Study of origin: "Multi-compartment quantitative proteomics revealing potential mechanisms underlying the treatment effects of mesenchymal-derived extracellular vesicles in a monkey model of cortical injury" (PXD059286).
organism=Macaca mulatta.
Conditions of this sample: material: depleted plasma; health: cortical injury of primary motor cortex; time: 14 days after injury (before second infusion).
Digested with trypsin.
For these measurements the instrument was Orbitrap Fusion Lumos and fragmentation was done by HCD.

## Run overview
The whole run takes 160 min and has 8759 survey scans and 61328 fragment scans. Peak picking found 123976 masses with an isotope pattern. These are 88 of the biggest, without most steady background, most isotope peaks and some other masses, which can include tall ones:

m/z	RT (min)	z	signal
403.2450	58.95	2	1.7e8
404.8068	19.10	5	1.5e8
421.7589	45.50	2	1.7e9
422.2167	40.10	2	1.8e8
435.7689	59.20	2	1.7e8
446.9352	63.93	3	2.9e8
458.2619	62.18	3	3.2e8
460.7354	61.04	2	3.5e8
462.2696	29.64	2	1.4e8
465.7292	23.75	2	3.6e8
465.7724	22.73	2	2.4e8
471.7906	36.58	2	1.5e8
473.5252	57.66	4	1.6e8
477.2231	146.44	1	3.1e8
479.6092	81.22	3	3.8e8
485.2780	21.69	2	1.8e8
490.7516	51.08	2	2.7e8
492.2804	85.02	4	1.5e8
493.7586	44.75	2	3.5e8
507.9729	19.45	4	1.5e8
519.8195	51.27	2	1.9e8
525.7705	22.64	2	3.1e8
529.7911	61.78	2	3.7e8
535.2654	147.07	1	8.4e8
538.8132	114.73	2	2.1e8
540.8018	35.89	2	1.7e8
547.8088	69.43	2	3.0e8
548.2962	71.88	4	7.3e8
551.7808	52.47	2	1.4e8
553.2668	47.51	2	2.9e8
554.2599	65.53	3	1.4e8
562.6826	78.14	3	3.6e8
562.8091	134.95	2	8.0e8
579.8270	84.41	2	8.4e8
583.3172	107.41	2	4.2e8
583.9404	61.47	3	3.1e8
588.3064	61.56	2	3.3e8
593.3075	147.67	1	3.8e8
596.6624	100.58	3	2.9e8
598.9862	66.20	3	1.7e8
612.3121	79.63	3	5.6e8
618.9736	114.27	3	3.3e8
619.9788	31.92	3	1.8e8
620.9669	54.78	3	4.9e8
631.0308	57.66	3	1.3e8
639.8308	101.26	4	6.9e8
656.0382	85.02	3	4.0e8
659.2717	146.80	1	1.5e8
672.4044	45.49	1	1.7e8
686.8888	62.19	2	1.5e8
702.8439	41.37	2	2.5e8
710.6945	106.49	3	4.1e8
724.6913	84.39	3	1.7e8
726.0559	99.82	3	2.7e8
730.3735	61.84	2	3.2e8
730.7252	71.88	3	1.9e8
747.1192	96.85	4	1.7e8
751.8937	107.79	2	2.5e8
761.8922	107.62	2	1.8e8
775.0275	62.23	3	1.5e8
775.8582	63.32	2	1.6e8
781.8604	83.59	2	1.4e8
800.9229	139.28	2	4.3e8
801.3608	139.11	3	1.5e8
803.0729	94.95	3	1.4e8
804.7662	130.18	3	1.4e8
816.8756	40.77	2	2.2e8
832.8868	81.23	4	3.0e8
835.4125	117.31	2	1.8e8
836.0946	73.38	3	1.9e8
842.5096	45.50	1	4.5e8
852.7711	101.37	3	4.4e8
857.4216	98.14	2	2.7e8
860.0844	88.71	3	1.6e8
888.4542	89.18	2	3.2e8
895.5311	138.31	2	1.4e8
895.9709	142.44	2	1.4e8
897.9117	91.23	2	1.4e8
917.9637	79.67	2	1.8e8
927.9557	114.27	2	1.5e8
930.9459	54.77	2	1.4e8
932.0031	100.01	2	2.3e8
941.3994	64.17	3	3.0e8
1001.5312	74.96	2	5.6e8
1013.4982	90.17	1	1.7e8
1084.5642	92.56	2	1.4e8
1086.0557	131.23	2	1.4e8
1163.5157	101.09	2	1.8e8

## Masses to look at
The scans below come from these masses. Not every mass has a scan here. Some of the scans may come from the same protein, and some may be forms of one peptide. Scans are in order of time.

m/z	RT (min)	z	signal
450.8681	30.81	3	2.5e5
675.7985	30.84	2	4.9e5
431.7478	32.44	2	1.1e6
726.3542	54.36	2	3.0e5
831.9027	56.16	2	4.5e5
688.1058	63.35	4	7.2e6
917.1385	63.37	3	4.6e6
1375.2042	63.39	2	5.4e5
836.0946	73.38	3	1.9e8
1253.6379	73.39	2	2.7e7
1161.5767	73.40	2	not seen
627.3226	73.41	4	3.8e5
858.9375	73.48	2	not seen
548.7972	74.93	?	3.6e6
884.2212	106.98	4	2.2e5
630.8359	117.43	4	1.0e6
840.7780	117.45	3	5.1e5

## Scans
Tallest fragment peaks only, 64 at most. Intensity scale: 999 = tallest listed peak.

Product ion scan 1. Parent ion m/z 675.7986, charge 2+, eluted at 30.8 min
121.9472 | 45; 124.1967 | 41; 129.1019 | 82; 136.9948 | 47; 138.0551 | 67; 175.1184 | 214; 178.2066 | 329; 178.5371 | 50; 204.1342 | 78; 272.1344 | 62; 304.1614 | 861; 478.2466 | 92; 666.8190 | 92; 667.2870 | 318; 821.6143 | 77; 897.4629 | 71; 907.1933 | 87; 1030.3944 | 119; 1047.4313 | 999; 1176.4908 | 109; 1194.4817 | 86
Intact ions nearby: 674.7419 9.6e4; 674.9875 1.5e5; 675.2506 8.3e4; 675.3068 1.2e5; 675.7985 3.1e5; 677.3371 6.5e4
Proposed peptides:
1) RDNC[Carbamidomethyl]C[Carbamidomethyl]ILDER (confidence 85%)
2) anything else (confidence 15%)
Protein: Fibrinogen gamma chain (FGG, F6UZ20)
Peak identities:
121.9472 | 45 (?); 124.1967 | 41 (?); 129.1019 | 82 (?); 136.9948 | 47 (?); 138.0551 | 67 (?); 175.1184 | 214 (y1+); 178.2066 | 329 (?); 178.5371 | 50 (?); 204.1342 | 78 (?); 272.1344 | 62 (b2+); 304.1614 | 861 (y2+); 478.2466 | 92 (?); 666.8190 | 92 (?); 667.2870 | 318 (precursor-NH3++); 821.6143 | 77 (?); 897.4629 | 71 (?); 907.1933 | 87 (?); 1030.3944 | 119 (?); 1047.4313 | 999 (b8+); 1176.4908 | 109 (?); 1194.4817 | 86 (y9+)

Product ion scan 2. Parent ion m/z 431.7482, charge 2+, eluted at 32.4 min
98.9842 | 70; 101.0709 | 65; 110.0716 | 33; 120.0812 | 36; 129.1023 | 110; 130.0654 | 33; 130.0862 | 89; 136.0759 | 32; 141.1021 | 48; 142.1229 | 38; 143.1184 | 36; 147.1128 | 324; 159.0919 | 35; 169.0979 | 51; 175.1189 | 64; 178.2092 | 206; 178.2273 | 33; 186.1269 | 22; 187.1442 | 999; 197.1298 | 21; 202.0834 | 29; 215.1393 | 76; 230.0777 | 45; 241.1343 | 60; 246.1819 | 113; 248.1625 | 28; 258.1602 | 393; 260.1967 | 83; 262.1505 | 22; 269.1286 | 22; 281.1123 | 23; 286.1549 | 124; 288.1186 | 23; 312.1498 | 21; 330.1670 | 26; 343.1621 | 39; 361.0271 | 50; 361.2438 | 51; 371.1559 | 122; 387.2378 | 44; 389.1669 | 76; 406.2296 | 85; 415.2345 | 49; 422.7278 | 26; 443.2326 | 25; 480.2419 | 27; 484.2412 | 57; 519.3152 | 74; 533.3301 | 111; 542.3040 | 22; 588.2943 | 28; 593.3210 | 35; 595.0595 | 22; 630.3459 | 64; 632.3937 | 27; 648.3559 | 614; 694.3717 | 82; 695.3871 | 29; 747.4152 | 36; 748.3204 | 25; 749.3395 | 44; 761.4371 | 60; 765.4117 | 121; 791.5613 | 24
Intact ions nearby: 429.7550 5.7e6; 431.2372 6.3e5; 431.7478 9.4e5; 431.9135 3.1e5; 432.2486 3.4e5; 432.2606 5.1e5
Proposed peptides:
1) TIDTATLK (confidence 99%)
Protein: Fibrinogen gamma chain (FGG, F6UZ20)
Peak identities:
98.9842 | 70 (?); 101.0709 | 65 (?); 110.0716 | 33 (?); 120.0812 | 36 (?); 129.1023 | 110 (y1-H2O+); 130.0654 | 33 (?); 130.0862 | 89 (y1-NH3+); 136.0759 | 32 (?); 141.1021 | 48 (?); 142.1229 | 38 (?); 143.1184 | 36 (?); 147.1128 | 324 (y1+); 159.0919 | 35 (?); 169.0979 | 51 (?); 175.1189 | 64 (?); 178.2092 | 206 (?); 178.2273 | 33 (?); 186.1269 | 22 (?); 187.1442 | 999 (a2+); 197.1298 | 21 (b2-H2O+); 202.0834 | 29 (?); 215.1393 | 76 (b2+); 230.0777 | 45 (?); 241.1343 | 60 (?); 246.1819 | 113 (?); 248.1625 | 28 (?); 258.1602 | 393 (y5-H2O++); 260.1967 | 83 (y2+); 262.1505 | 22 (?); 269.1286 | 22 (?); 281.1123 | 23 (?); 286.1549 | 124 (?); 288.1186 | 23 (internal DTA); 312.1498 | 21 (?); 330.1670 | 26 (b3+); 343.1621 | 39 (?); 361.0271 | 50 (?); 361.2438 | 51 (y3+); 371.1559 | 122 (?); 387.2378 | 44 (?); 389.1669 | 76 (internal DTAT); 406.2296 | 85 (?); 415.2345 | 49 (?); 422.7278 | 26 (?); 443.2326 | 25 (?); 480.2419 | 27 (?); 484.2412 | 57 (b5-H2O+); 519.3152 | 74 (?); 533.3301 | 111 (y5+); 542.3040 | 22 (?); 588.2943 | 28 (?); 593.3210 | 35 (?); 595.0595 | 22 (?); 630.3459 | 64 (y6-H2O+); 632.3937 | 27 (?); 648.3559 | 614 (y6+); 694.3717 | 82 (?); 695.3871 | 29 (?); 747.4152 | 36 (?); 748.3204 | 25 (?); 749.3395 | 44 (?); 761.4371 | 60 (y7+); 765.4117 | 121 (?); 791.5613 | 24 (?)

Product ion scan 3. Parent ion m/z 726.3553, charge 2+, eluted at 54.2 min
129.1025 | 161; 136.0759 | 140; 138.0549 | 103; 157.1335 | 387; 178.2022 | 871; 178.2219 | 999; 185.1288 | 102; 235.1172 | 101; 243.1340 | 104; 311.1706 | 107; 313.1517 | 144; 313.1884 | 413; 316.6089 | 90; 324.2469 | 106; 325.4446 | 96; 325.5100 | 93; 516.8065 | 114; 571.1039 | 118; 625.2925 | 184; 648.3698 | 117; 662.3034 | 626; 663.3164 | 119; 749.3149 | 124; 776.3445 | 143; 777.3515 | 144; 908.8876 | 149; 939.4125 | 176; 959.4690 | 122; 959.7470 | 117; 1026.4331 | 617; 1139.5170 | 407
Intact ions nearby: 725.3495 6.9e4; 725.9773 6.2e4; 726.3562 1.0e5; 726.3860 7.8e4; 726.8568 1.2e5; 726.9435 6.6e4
Proposed peptides:
1) AIQLSYNPDESSK (confidence 99%)
Protein: Fibrinogen gamma chain (FGG, F6UZ20)
Peak identities:
129.1025 | 161 (y1-H2O+); 136.0759 | 140 (imm. Y); 138.0549 | 103 (?); 157.1335 | 387 (a2+); 178.2022 | 871 (?); 178.2219 | 999 (?); 185.1288 | 102 (b2+); 235.1172 | 101 (?); 243.1340 | 104 (?); 311.1706 | 107 (?); 313.1517 | 144 (?); 313.1884 | 413 (b3+); 316.6089 | 90 (?); 324.2469 | 106 (?); 325.4446 | 96 (?); 325.5100 | 93 (?); 516.8065 | 114 (?); 571.1039 | 118 (?); 625.2925 | 184 (y11-H2O++); 648.3698 | 117 (?); 662.3034 | 626 (y6+); 663.3164 | 119 (?); 749.3149 | 124 (?); 776.3445 | 143 (y7+); 777.3515 | 144 (y7+ isotope); 908.8876 | 149 (?); 939.4125 | 176 (y8+); 959.4690 | 122 (?); 959.7470 | 117 (?); 1026.4331 | 617 (y9+); 1139.5170 | 407 (y10+)

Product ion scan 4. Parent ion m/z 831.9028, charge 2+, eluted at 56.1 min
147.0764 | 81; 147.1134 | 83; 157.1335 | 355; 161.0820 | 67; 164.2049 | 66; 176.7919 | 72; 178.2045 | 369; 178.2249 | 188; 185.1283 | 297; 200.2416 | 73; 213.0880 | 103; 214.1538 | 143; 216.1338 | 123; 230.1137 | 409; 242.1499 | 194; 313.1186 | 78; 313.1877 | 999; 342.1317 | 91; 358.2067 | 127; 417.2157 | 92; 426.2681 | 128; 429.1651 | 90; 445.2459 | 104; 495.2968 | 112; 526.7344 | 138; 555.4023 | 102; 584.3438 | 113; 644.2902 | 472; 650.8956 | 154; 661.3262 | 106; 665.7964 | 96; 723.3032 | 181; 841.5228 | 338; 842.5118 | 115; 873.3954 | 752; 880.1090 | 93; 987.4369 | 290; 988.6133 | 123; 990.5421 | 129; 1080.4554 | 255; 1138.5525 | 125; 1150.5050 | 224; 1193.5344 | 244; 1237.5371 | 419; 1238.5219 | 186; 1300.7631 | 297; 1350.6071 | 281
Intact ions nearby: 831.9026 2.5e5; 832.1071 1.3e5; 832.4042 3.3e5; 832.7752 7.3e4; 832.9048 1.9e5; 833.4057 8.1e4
Compared with scan 3, the neutral mass is about 211.09 Da heavier. Recurring here: scan 3's b2+ and b3+. Shifted by that mass: scan 3's y6+ to 873.3954 (y8+ here), y7+ to 987.4369 (y9+ here), y8+ to 1150.5050 (y10+ here), y9+ to 1237.5371 (y11+ here), y10+ to 1350.6071 (y12+ here).
Proposed peptides:
1) AIQLSYNPDESSKPN (confidence 99%)
Protein: Fibrinogen gamma chain (FGG, F6UZ20)
Peak identities:
147.0764 | 81 (?); 147.1134 | 83 (?); 157.1335 | 355 (a2+); 161.0820 | 67 (?); 164.2049 | 66 (?); 176.7919 | 72 (?); 178.2045 | 369 (?); 178.2249 | 188 (?); 185.1283 | 297 (b2+); 200.2416 | 73 (?); 213.0880 | 103 (y2-NH3+); 214.1538 | 143 (internal IQ-CO); 216.1338 | 123 (internal SK); 230.1137 | 409 (y2+); 242.1499 | 194 (internal IQ); 313.1186 | 78 (?); 313.1877 | 999 (b3+); 342.1317 | 91 (internal PDE); 358.2067 | 127 (y3+); 417.2157 | 92 (?); 426.2681 | 128 (b4+); 429.1651 | 90 (internal PDES); 445.2459 | 104 (y4+); 495.2968 | 112 (b5-H2O+); 526.7344 | 138 (?); 555.4023 | 102 (?); 584.3438 | 113 (?); 644.2902 | 472 (y6-NH3+); 650.8956 | 154 (?); 661.3262 | 106 (y6+); 665.7964 | 96 (?); 723.3032 | 181 (?); 841.5228 | 338 (?); 842.5118 | 115 (?); 873.3954 | 752 (y8+); 880.1090 | 93 (?); 987.4369 | 290 (y9+); 988.6133 | 123 (?); 990.5421 | 129 (?); 1080.4554 | 255 (?); 1138.5525 | 125 (?); 1150.5050 | 224 (y10+); 1193.5344 | 244 (?); 1237.5371 | 419 (y11+); 1238.5219 | 186 (?); 1300.7631 | 297 (?); 1350.6071 | 281 (y12+)

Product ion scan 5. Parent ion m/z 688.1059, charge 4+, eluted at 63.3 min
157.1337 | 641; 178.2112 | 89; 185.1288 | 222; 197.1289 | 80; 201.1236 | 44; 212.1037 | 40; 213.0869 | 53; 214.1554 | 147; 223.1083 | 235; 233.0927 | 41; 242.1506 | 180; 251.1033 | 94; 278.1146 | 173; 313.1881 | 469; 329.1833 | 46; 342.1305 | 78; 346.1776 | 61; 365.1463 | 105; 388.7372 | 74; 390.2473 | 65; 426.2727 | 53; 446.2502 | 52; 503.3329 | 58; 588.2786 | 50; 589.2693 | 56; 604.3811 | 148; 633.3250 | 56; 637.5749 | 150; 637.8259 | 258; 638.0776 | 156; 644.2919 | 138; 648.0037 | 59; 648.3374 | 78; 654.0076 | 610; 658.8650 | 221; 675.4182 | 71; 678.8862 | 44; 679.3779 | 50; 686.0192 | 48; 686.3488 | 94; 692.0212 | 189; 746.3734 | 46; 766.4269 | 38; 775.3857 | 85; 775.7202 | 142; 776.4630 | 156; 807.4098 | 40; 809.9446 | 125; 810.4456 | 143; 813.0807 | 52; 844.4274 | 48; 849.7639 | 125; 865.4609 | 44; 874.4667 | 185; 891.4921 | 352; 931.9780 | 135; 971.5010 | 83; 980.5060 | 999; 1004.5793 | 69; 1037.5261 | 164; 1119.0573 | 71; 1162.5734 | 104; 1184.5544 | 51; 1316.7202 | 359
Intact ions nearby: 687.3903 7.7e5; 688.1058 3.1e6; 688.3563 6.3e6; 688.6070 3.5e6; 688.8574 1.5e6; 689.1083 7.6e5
Compared with scan 4, the neutral mass is about 1086.60 Da heavier. Shared peaks include that scan's b2+, b3+ and b4+. Moved by the same mass: that scan's y2+ to 1316.7202 (y12+ here).
Proposed peptides:
1) AIQLSYNPDESSKPNTIDTATLKSR (confidence 99%)
Protein: Fibrinogen gamma chain (FGG, F6UZ20)
Peak identities:
157.1337 | 641 (a2+); 178.2112 | 89 (?); 185.1288 | 222 (b2+); 197.1289 | 80 (?); 201.1236 | 44 (internal LS); 212.1037 | 40 (internal NP); 213.0869 | 53 (internal PD); 214.1554 | 147 (internal IQ-CO); 223.1083 | 235 (internal SY-CO); 233.0927 | 41 (internal SY-H2O); 242.1506 | 180 (internal IQ); 251.1033 | 94 (internal SY); 278.1146 | 173 (internal YN); 313.1881 | 469 (b3+); 329.1833 | 46 (internal QLS); 342.1305 | 78 (internal PDE); 346.1776 | 61 (?); 365.1463 | 105 (internal SYN); 388.7372 | 74 (y7++); 390.2473 | 65 (y3+); 426.2727 | 53 (b4+); 446.2502 | 52 (y8++); 503.3329 | 58 (y4+); 588.2786 | 50 (?); 589.2693 | 56 (?); 604.3811 | 148 (y5+); 633.3250 | 56 (?); 637.5749 | 150 (?); 637.8259 | 258 (?); 638.0776 | 156 (?); 644.2919 | 138 (internal PDESSK); 648.0037 | 59 (?); 648.3374 | 78 (?); 654.0076 | 610 (y18+++); 658.8650 | 221 (y12++); 675.4182 | 71 (y6+); 678.8862 | 44 (?); 679.3779 | 50 (?); 686.0192 | 48 (?); 686.3488 | 94 (?); 692.0212 | 189 (y19+++); 746.3734 | 46 (y20+++); 766.4269 | 38 (y14++); 775.3857 | 85 (y21+++); 775.7202 | 142 (y21+++ isotope); 776.4630 | 156 (y7+); 807.4098 | 40 (?); 809.9446 | 125 (y15++); 810.4456 | 143 (y15++ isotope); 813.0807 | 52 (y22+++); 844.4274 | 48 (?); 849.7639 | 125 (?); 865.4609 | 44 (y16-H2O++); 874.4667 | 185 (y16++); 891.4921 | 352 (y8+); 931.9780 | 135 (y17++); 971.5010 | 83 (y18-H2O++); 980.5060 | 999 (y18++); 1004.5793 | 69 (y9+); 1037.5261 | 164 (y19++); 1119.0573 | 71 (y20++); 1162.5734 | 104 (y21++); 1184.5544 | 51 (?); 1316.7202 | 359 (y12+)

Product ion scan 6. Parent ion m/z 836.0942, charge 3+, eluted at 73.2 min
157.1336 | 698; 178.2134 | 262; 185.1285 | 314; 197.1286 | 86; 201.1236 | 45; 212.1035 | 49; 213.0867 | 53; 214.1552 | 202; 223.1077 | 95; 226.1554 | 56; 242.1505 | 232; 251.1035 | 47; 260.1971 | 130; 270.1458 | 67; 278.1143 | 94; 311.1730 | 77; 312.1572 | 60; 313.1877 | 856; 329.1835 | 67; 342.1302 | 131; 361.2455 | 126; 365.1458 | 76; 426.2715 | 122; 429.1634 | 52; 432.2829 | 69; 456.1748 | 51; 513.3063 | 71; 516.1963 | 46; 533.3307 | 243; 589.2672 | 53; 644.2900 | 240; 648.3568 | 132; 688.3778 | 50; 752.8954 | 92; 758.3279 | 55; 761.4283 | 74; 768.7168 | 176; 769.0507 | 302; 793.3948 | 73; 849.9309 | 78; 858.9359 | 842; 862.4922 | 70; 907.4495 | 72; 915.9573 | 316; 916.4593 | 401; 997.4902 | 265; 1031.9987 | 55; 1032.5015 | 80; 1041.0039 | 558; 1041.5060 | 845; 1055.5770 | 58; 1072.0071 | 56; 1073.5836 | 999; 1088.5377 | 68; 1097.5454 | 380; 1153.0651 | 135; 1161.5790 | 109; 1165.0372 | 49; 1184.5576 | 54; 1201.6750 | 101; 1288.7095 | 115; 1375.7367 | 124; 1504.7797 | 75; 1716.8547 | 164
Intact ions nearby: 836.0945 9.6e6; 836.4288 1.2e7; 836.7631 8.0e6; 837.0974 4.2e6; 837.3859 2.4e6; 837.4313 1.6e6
Against scan 5, the neutral mass is about 243.13 Da lighter. Recurring here: scan 5's b2+, b3+ and b4+. Shifted by that mass: scan 5's y4+ to 260.1971 (y2+ here), y5+ to 361.2455 (y3+ here), y6+ to 432.2829 (y4+ here), y7+ to 533.3307 (y5+ here), y8+ to 648.3568 (y6+ here).
Proposed peptides:
1) AIQLSYNPDESSKPNTIDTATLK (confidence 99%)
Protein: Fibrinogen gamma chain (FGG, F6UZ20)
Peak identities:
157.1336 | 698 (a2+); 178.2134 | 262 (?); 185.1285 | 314 (b2+); 197.1286 | 86 (?); 201.1236 | 45 (internal LS); 212.1035 | 49 (internal NP); 213.0867 | 53 (internal PD); 214.1552 | 202 (internal IQ-CO); 223.1077 | 95 (internal SY-CO); 226.1554 | 56 (internal KP); 242.1505 | 232 (internal IQ); 251.1035 | 47 (internal SY); 260.1971 | 130 (y2+); 270.1458 | 67 (?); 278.1143 | 94 (internal YN); 311.1730 | 77 (internal QLS-H2O); 312.1572 | 60 (?); 313.1877 | 856 (b3+); 329.1835 | 67 (internal QLS); 342.1302 | 131 (internal PDE); 361.2455 | 126 (y3+); 365.1458 | 76 (internal SYN); 426.2715 | 122 (b4+); 429.1634 | 52 (internal PDES); 432.2829 | 69 (y4+); 456.1748 | 51 (internal NPDE); 513.3063 | 71 (b5+); 516.1963 | 46 (internal PDESS); 533.3307 | 243 (y5+); 589.2672 | 53 (?); 644.2900 | 240 (internal PDESSK); 648.3568 | 132 (y6+); 688.3778 | 50 (y13++); 752.8954 | 92 (y14++); 758.3279 | 55 (?); 761.4283 | 74 (?); 768.7168 | 176 (?); 769.0507 | 302 (?); 793.3948 | 73 (?); 849.9309 | 78 (y16-H2O++); 858.9359 | 842 (y16++); 862.4922 | 70 (y8+); 907.4495 | 72 (y17-NH3++); 915.9573 | 316 (y17++); 916.4593 | 401 (y17++ isotope); 997.4902 | 265 (y18++); 1031.9987 | 55 (y19-H2O++); 1032.5015 | 80 (y19-NH3++); 1041.0039 | 558 (y19++); 1041.5060 | 845 (y19++ isotope); 1055.5770 | 58 (y10-H2O+); 1072.0071 | 56 (?); 1073.5836 | 999 (y10+); 1088.5377 | 68 (y20-H2O++); 1097.5454 | 380 (y20++); 1153.0651 | 135 (y21-NH3++); 1161.5790 | 109 (y21++); 1165.0372 | 49 (?); 1184.5576 | 54 (?); 1201.6750 | 101 (y11+); 1288.7095 | 115 (y12+); 1375.7367 | 124 (y13+); 1504.7797 | 75 (y14+); 1716.8547 | 164 (y16+)

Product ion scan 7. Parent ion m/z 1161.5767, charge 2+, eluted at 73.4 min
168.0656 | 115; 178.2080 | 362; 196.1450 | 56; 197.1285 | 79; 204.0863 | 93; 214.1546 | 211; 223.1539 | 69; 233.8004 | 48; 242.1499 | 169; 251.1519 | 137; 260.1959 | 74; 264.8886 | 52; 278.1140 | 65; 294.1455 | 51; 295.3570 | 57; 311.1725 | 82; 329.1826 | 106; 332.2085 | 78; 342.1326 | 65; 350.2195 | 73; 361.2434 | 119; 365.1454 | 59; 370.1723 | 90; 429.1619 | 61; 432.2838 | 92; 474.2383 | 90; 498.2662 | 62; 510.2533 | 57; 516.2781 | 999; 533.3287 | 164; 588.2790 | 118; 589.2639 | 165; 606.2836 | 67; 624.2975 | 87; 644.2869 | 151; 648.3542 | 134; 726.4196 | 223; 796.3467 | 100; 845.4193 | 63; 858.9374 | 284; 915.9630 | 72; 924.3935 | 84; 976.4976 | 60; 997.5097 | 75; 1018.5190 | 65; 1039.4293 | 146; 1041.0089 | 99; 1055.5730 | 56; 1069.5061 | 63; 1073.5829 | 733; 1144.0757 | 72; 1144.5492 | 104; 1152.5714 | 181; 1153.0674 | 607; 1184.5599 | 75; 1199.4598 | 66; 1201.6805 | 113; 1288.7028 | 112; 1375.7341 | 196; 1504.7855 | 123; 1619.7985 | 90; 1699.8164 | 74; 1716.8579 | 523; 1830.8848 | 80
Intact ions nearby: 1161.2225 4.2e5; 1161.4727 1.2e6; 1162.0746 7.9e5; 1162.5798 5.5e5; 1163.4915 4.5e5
Relative to scan 6, the neutral mass is about 184.12 Da lighter. Recurring here: scan 6's y11+, y12+, y13+, y14+, y16+, y16++, y17++ and y19++. Moved by the same mass: scan 6's b4+ to 242.1499 (b2+ here), b5+ to 329.1826 (b3+ here).
Proposed peptides:
1) QLSYNPDESSKPNTIDTATLK (confidence 99%)
Protein: Fibrinogen gamma chain (FGG, F6UZ20)
Peak identities:
168.0656 | 115 (?); 178.2080 | 362 (?); 196.1450 | 56 (?); 197.1285 | 79 (?); 204.0863 | 93 (?); 214.1546 | 211 (a2+); 223.1539 | 69 (?); 233.8004 | 48 (?); 242.1499 | 169 (b2+); 251.1519 | 137 (?); 260.1959 | 74 (y2+); 264.8886 | 52 (?); 278.1140 | 65 (internal YN); 294.1455 | 51 (?); 295.3570 | 57 (?); 311.1725 | 82 (b3-H2O+); 329.1826 | 106 (b3+); 332.2085 | 78 (?); 342.1326 | 65 (?); 350.2195 | 73 (?); 361.2434 | 119 (y3+); 365.1454 | 59 (internal SYN); 370.1723 | 90 (?); 429.1619 | 61 (internal PDES); 432.2838 | 92 (y4+); 474.2383 | 90 (b4-H2O+); 498.2662 | 62 (?); 510.2533 | 57 (?); 516.2781 | 999 (?); 533.3287 | 164 (y5+); 588.2790 | 118 (b5-H2O+); 589.2639 | 165 (b5-NH3+); 606.2836 | 67 (b5+); 624.2975 | 87 (?); 644.2869 | 151 (internal PDESSK); 648.3542 | 134 (y6+); 726.4196 | 223 (?); 796.3467 | 100 (?); 845.4193 | 63 (?); 858.9374 | 284 (y16++); 915.9630 | 72 (y17++); 924.3935 | 84 (?); 976.4976 | 60 (?); 997.5097 | 75 (?); 1018.5190 | 65 (?); 1039.4293 | 146 (?); 1041.0089 | 99 (y19++); 1055.5730 | 56 (y10-H2O+); 1069.5061 | 63 (?); 1073.5829 | 733 (y10+); 1144.0757 | 72 (?); 1144.5492 | 104 (?); 1152.5714 | 181 (precursor-H2O++); 1153.0674 | 607 (precursor-NH3++); 1184.5599 | 75 (?); 1199.4598 | 66 (?); 1201.6805 | 113 (y11+); 1288.7028 | 112 (y12+); 1375.7341 | 196 (y13+); 1504.7855 | 123 (y14+); 1619.7985 | 90 (y15+); 1699.8164 | 74 (y16-NH3+); 1716.8579 | 523 (y16+); 1830.8848 | 80 (y17+)

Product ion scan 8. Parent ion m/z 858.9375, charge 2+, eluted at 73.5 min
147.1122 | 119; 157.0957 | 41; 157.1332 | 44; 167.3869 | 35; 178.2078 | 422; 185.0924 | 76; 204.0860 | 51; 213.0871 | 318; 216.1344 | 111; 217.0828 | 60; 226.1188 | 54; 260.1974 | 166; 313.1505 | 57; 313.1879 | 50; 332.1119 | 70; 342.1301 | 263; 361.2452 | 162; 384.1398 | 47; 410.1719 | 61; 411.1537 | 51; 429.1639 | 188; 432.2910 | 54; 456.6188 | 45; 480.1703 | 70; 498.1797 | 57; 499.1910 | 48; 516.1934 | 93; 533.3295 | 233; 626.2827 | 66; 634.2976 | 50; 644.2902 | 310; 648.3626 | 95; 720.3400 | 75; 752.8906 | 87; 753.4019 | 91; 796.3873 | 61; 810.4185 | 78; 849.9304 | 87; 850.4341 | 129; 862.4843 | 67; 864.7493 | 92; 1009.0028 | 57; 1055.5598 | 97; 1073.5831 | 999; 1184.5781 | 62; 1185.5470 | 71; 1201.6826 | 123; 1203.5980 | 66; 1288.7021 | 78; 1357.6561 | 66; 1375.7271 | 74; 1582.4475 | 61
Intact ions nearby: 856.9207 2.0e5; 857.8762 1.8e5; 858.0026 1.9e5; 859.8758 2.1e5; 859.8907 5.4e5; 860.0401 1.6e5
Relative to scan 7, this peptide measures about 605.28 Da lighter. Recurring here: scan 7's y2+, y3+, y5+, y6+, y10+, y11+, y12+ and y13+.
Proposed peptides:
1) PDESSKPNTIDTATLK (confidence 99%)
Protein: Fibrinogen gamma chain (FGG, F6UZ20)
Peak identities:
147.1122 | 119 (y1+); 157.0957 | 41 (?); 157.1332 | 44 (?); 167.3869 | 35 (?); 178.2078 | 422 (?); 185.0924 | 76 (a2+); 204.0860 | 51 (?); 213.0871 | 318 (b2+); 216.1344 | 111 (internal SK); 217.0828 | 60 (internal ES); 226.1188 | 54 (?); 260.1974 | 166 (y2+); 313.1505 | 57 (internal PNT); 313.1879 | 50 (internal SKP); 332.1119 | 70 (internal DES); 342.1301 | 263 (b3+); 361.2452 | 162 (y3+); 384.1398 | 47 (?); 410.1719 | 61 (?); 411.1537 | 51 (b4-H2O+); 429.1639 | 188 (b4+); 432.2910 | 54 (?); 456.6188 | 45 (?); 480.1703 | 70 (?); 498.1797 | 57 (b5-H2O+); 499.1910 | 48 (?); 516.1934 | 93 (b5+); 533.3295 | 233 (y5+); 626.2827 | 66 (b6-H2O+); 634.2976 | 50 (b12-H2O++); 644.2902 | 310 (b6+); 648.3626 | 95 (y6+); 720.3400 | 75 (b14-H2O++); 752.8906 | 87 (y14++); 753.4019 | 91 (?); 796.3873 | 61 (?); 810.4185 | 78 (y15++); 849.9304 | 87 (precursor-H2O++); 850.4341 | 129 (precursor-NH3++); 862.4843 | 67 (y8+); 864.7493 | 92 (?); 1009.0028 | 57 (?); 1055.5598 | 97 (y10-H2O+); 1073.5831 | 999 (y10+); 1184.5781 | 62 (?); 1185.5470 | 71 (?); 1201.6826 | 123 (y11+); 1203.5980 | 66 (?); 1288.7021 | 78 (y12+); 1357.6561 | 66 (?); 1375.7271 | 74 (y13+); 1582.4475 | 61 (?)

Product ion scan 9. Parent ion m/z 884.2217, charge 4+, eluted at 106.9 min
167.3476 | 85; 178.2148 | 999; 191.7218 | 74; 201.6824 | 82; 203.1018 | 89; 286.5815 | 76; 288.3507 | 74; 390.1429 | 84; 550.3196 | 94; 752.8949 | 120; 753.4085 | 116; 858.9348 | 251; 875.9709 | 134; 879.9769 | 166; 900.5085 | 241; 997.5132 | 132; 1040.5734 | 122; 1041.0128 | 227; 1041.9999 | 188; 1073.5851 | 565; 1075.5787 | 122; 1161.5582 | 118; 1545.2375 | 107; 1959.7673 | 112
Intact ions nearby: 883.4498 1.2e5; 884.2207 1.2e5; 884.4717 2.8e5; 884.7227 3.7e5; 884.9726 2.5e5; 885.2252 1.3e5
Against scan 6, the neutral mass is about 1027.60 Da heavier. Shared peaks include that scan's y10+, y14++, y16++, y19++ and y21++.
Proposed peptides:
1) TSEVKELIKAIQLSYNPDESSKPNTIDTATLK (confidence 60%)
2) anything else (confidence 40%)
Protein: Fibrinogen gamma chain (FGG, F6UZ20), if the peptide is right
Peak identities:
167.3476 | 85 (?); 178.2148 | 999 (?); 191.7218 | 74 (?); 201.6824 | 82 (?); 203.1018 | 89 (?); 286.5815 | 76 (?); 288.3507 | 74 (?); 390.1429 | 84 (?); 550.3196 | 94 (b10++); 752.8949 | 120 (y14++); 753.4085 | 116 (?); 858.9348 | 251 (y16++); 875.9709 | 134 (?); 879.9769 | 166 (precursor-NH3++++); 900.5085 | 241 (b8+); 997.5132 | 132 (?); 1040.5734 | 122 (?); 1041.0128 | 227 (y19++); 1041.9999 | 188 (?); 1073.5851 | 565 (y10+); 1075.5787 | 122 (?); 1161.5582 | 118 (y21++); 1545.2375 | 107 (?); 1959.7673 | 112 (?)

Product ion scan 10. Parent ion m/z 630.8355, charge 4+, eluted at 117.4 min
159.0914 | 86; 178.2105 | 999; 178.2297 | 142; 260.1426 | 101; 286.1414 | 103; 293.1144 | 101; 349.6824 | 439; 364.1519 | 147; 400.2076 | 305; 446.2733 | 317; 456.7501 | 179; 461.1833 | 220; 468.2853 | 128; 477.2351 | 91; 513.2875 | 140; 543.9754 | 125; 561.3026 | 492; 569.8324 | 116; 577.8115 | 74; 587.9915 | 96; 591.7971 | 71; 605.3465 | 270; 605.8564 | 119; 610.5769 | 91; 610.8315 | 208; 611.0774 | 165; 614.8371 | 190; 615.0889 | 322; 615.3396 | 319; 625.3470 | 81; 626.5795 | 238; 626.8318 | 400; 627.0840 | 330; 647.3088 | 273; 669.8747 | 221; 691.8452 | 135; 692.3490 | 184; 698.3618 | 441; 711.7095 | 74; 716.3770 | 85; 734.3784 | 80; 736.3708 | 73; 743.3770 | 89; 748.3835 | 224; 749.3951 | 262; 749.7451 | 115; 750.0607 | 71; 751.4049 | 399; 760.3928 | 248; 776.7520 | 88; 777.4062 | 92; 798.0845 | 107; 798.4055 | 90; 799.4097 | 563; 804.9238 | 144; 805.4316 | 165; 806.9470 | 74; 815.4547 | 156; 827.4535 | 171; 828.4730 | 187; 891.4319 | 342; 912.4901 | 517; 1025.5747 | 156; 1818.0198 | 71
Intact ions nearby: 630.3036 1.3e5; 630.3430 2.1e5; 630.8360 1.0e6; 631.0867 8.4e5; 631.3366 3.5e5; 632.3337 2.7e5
Proposed peptides:
1) KM[Oxidation]LEEIMKYEALILTHDASIR (confidence 98%)
Protein: Fibrinogen gamma chain (FGG, F6UZ20)
Peak identities:
159.0914 | 86 (?); 178.2105 | 999 (?); 178.2297 | 142 (?); 260.1426 | 101 (internal MK); 286.1414 | 103 (?); 293.1144 | 101 (internal YE); 349.6824 | 439 (y6++); 364.1519 | 147 (internal YEA); 400.2076 | 305 (y7++); 446.2733 | 317 (y4+); 456.7501 | 179 (y8++); 461.1833 | 220 (?); 468.2853 | 128 (?); 477.2351 | 91 (internal YEAL); 513.2875 | 140 (y9++); 543.9754 | 125 (y14+++); 561.3026 | 492 (y5+); 569.8324 | 116 (y10++); 577.8115 | 74 (?); 587.9915 | 96 (?); 591.7971 | 71 (b9++); 605.3465 | 270 (y11++); 605.8564 | 119 (?); 610.5769 | 91 (?); 610.8315 | 208 (?); 611.0774 | 165 (?); 614.8371 | 190 (precursor-CH4SO++++); 615.0889 | 322 (precursor-CH4SO++++ isotope); 615.3396 | 319 (precursor-CH4SO++++ 2nd isotope); 625.3470 | 81 (y16+++); 626.5795 | 238 (precursor-NH3++++); 626.8318 | 400 (precursor-NH3++++ isotope); 627.0840 | 330 (precursor-NH3++++ 2nd isotope); 647.3088 | 273 (b5+); 669.8747 | 221 (y12++); 691.8452 | 135 (b11++); 692.3490 | 184 (b17+++); 698.3618 | 441 (y6+); 711.7095 | 74 (?); 716.3770 | 85 (?); 734.3784 | 80 (?); 736.3708 | 73 (?); 743.3770 | 89 (b6-NH3+); 748.3835 | 224 (b12++); 749.3951 | 262 (?); 749.7451 | 115 (?); 750.0607 | 71 (?); 751.4049 | 399 (y13++); 760.3928 | 248 (b6+); 776.7520 | 88 (?); 777.4062 | 92 (?); 798.0845 | 107 (y20+++); 798.4055 | 90 (?); 799.4097 | 563 (y7+); 804.9238 | 144 (b13++); 805.4316 | 165 (b13++ isotope); 806.9470 | 74 (y14-NH3++); 815.4547 | 156 (y14++); 827.4535 | 171 (?); 828.4730 | 187 (?); 891.4319 | 342 (b7+); 912.4901 | 517 (y8+); 1025.5747 | 156 (y9+); 1818.0198 | 71 (?)

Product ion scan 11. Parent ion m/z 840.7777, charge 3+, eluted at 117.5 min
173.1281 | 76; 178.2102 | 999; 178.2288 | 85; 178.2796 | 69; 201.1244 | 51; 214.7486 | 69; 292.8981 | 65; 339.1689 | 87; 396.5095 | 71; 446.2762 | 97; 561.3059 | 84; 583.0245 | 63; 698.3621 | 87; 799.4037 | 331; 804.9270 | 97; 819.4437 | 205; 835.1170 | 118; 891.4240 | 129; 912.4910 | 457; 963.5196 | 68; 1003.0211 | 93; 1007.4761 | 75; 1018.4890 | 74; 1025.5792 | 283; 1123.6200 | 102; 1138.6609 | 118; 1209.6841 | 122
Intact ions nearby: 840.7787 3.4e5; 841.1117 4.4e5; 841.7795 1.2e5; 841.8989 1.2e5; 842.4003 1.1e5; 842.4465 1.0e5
Same neutral mass as scan 10, at another charge and at about the same time. The peaks in common include that scan's b7+, b13++, y4+, y5+, y6+, y7+, y8+ and y9+.
Proposed peptides:
1) KM[Oxidation]LEEIMKYEALILTHDASIR (confidence 50%)
2) KMLEEIM[Oxidation]KYEALILTHDASIR (confidence 40%)
Protein: Fibrinogen gamma chain (FGG, F6UZ20)
Peak identities, taking the likeliest candidate:
173.1281 | 76 (internal SI-CO); 178.2102 | 999 (?); 178.2288 | 85 (?); 178.2796 | 69 (?); 201.1244 | 51 (internal SI); 214.7486 | 69 (?); 292.8981 | 65 (?); 339.1689 | 87 (?); 396.5095 | 71 (?); 446.2762 | 97 (y4+); 561.3059 | 84 (y5+); 583.0245 | 63 (?); 698.3621 | 87 (y6+); 799.4037 | 331 (y7+); 804.9270 | 97 (b13++); 819.4437 | 205 (precursor-CH4SO+++); 835.1170 | 118 (precursor-NH3+++); 891.4240 | 129 (b7+); 912.4910 | 457 (y8+); 963.5196 | 68 (?); 1003.0211 | 93 (?); 1007.4761 | 75 (?); 1018.4890 | 74 (?); 1025.5792 | 283 (y9+); 1123.6200 | 102 (?); 1138.6609 | 118 (y10+); 1209.6841 | 122 (y11+)

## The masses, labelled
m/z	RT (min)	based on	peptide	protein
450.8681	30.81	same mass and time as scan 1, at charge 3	RDNC[Carbamidomethyl]C[Carbamidomethyl]ILDER	FGG
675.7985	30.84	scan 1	RDNC[Carbamidomethyl]C[Carbamidomethyl]ILDER	FGG
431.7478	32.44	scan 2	TIDTATLK	FGG
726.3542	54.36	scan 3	AIQLSYNPDESSK	FGG
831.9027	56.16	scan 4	AIQLSYNPDESSKPN	FGG
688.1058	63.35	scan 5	AIQLSYNPDESSKPNTIDTATLKSR	FGG
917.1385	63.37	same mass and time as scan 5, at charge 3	AIQLSYNPDESSKPNTIDTATLKSR	FGG
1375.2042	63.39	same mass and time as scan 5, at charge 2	AIQLSYNPDESSKPNTIDTATLKSR	FGG
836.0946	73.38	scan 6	AIQLSYNPDESSKPNTIDTATLK	FGG
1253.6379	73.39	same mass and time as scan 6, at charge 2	AIQLSYNPDESSKPNTIDTATLK	FGG
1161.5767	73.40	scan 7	QLSYNPDESSKPNTIDTATLK	FGG
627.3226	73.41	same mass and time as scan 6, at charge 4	AIQLSYNPDESSKPNTIDTATLK	FGG
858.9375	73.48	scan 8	PDESSKPNTIDTATLK	FGG
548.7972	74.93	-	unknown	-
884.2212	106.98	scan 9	TSEVKELIKAIQLSYNPDESSKPNTIDTATLK (uncertain)	FGG, if the peptide is right
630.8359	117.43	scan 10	KM[Oxidation]LEEIMKYEALILTHDASIR	FGG
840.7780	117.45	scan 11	KM[Oxidation]LEEIMKYEALILTHDASIR (site uncertain)	FGG

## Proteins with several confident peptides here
- Scans 1, 2, 3, 4, 5, 6, 7, 8, 10 and 11: 9 peptides of Fibrinogen gamma chain (FGG, F6UZ20). These scans cover residues 31-40 and 89-134 of its 437 residues. Scan 9 may belong here too.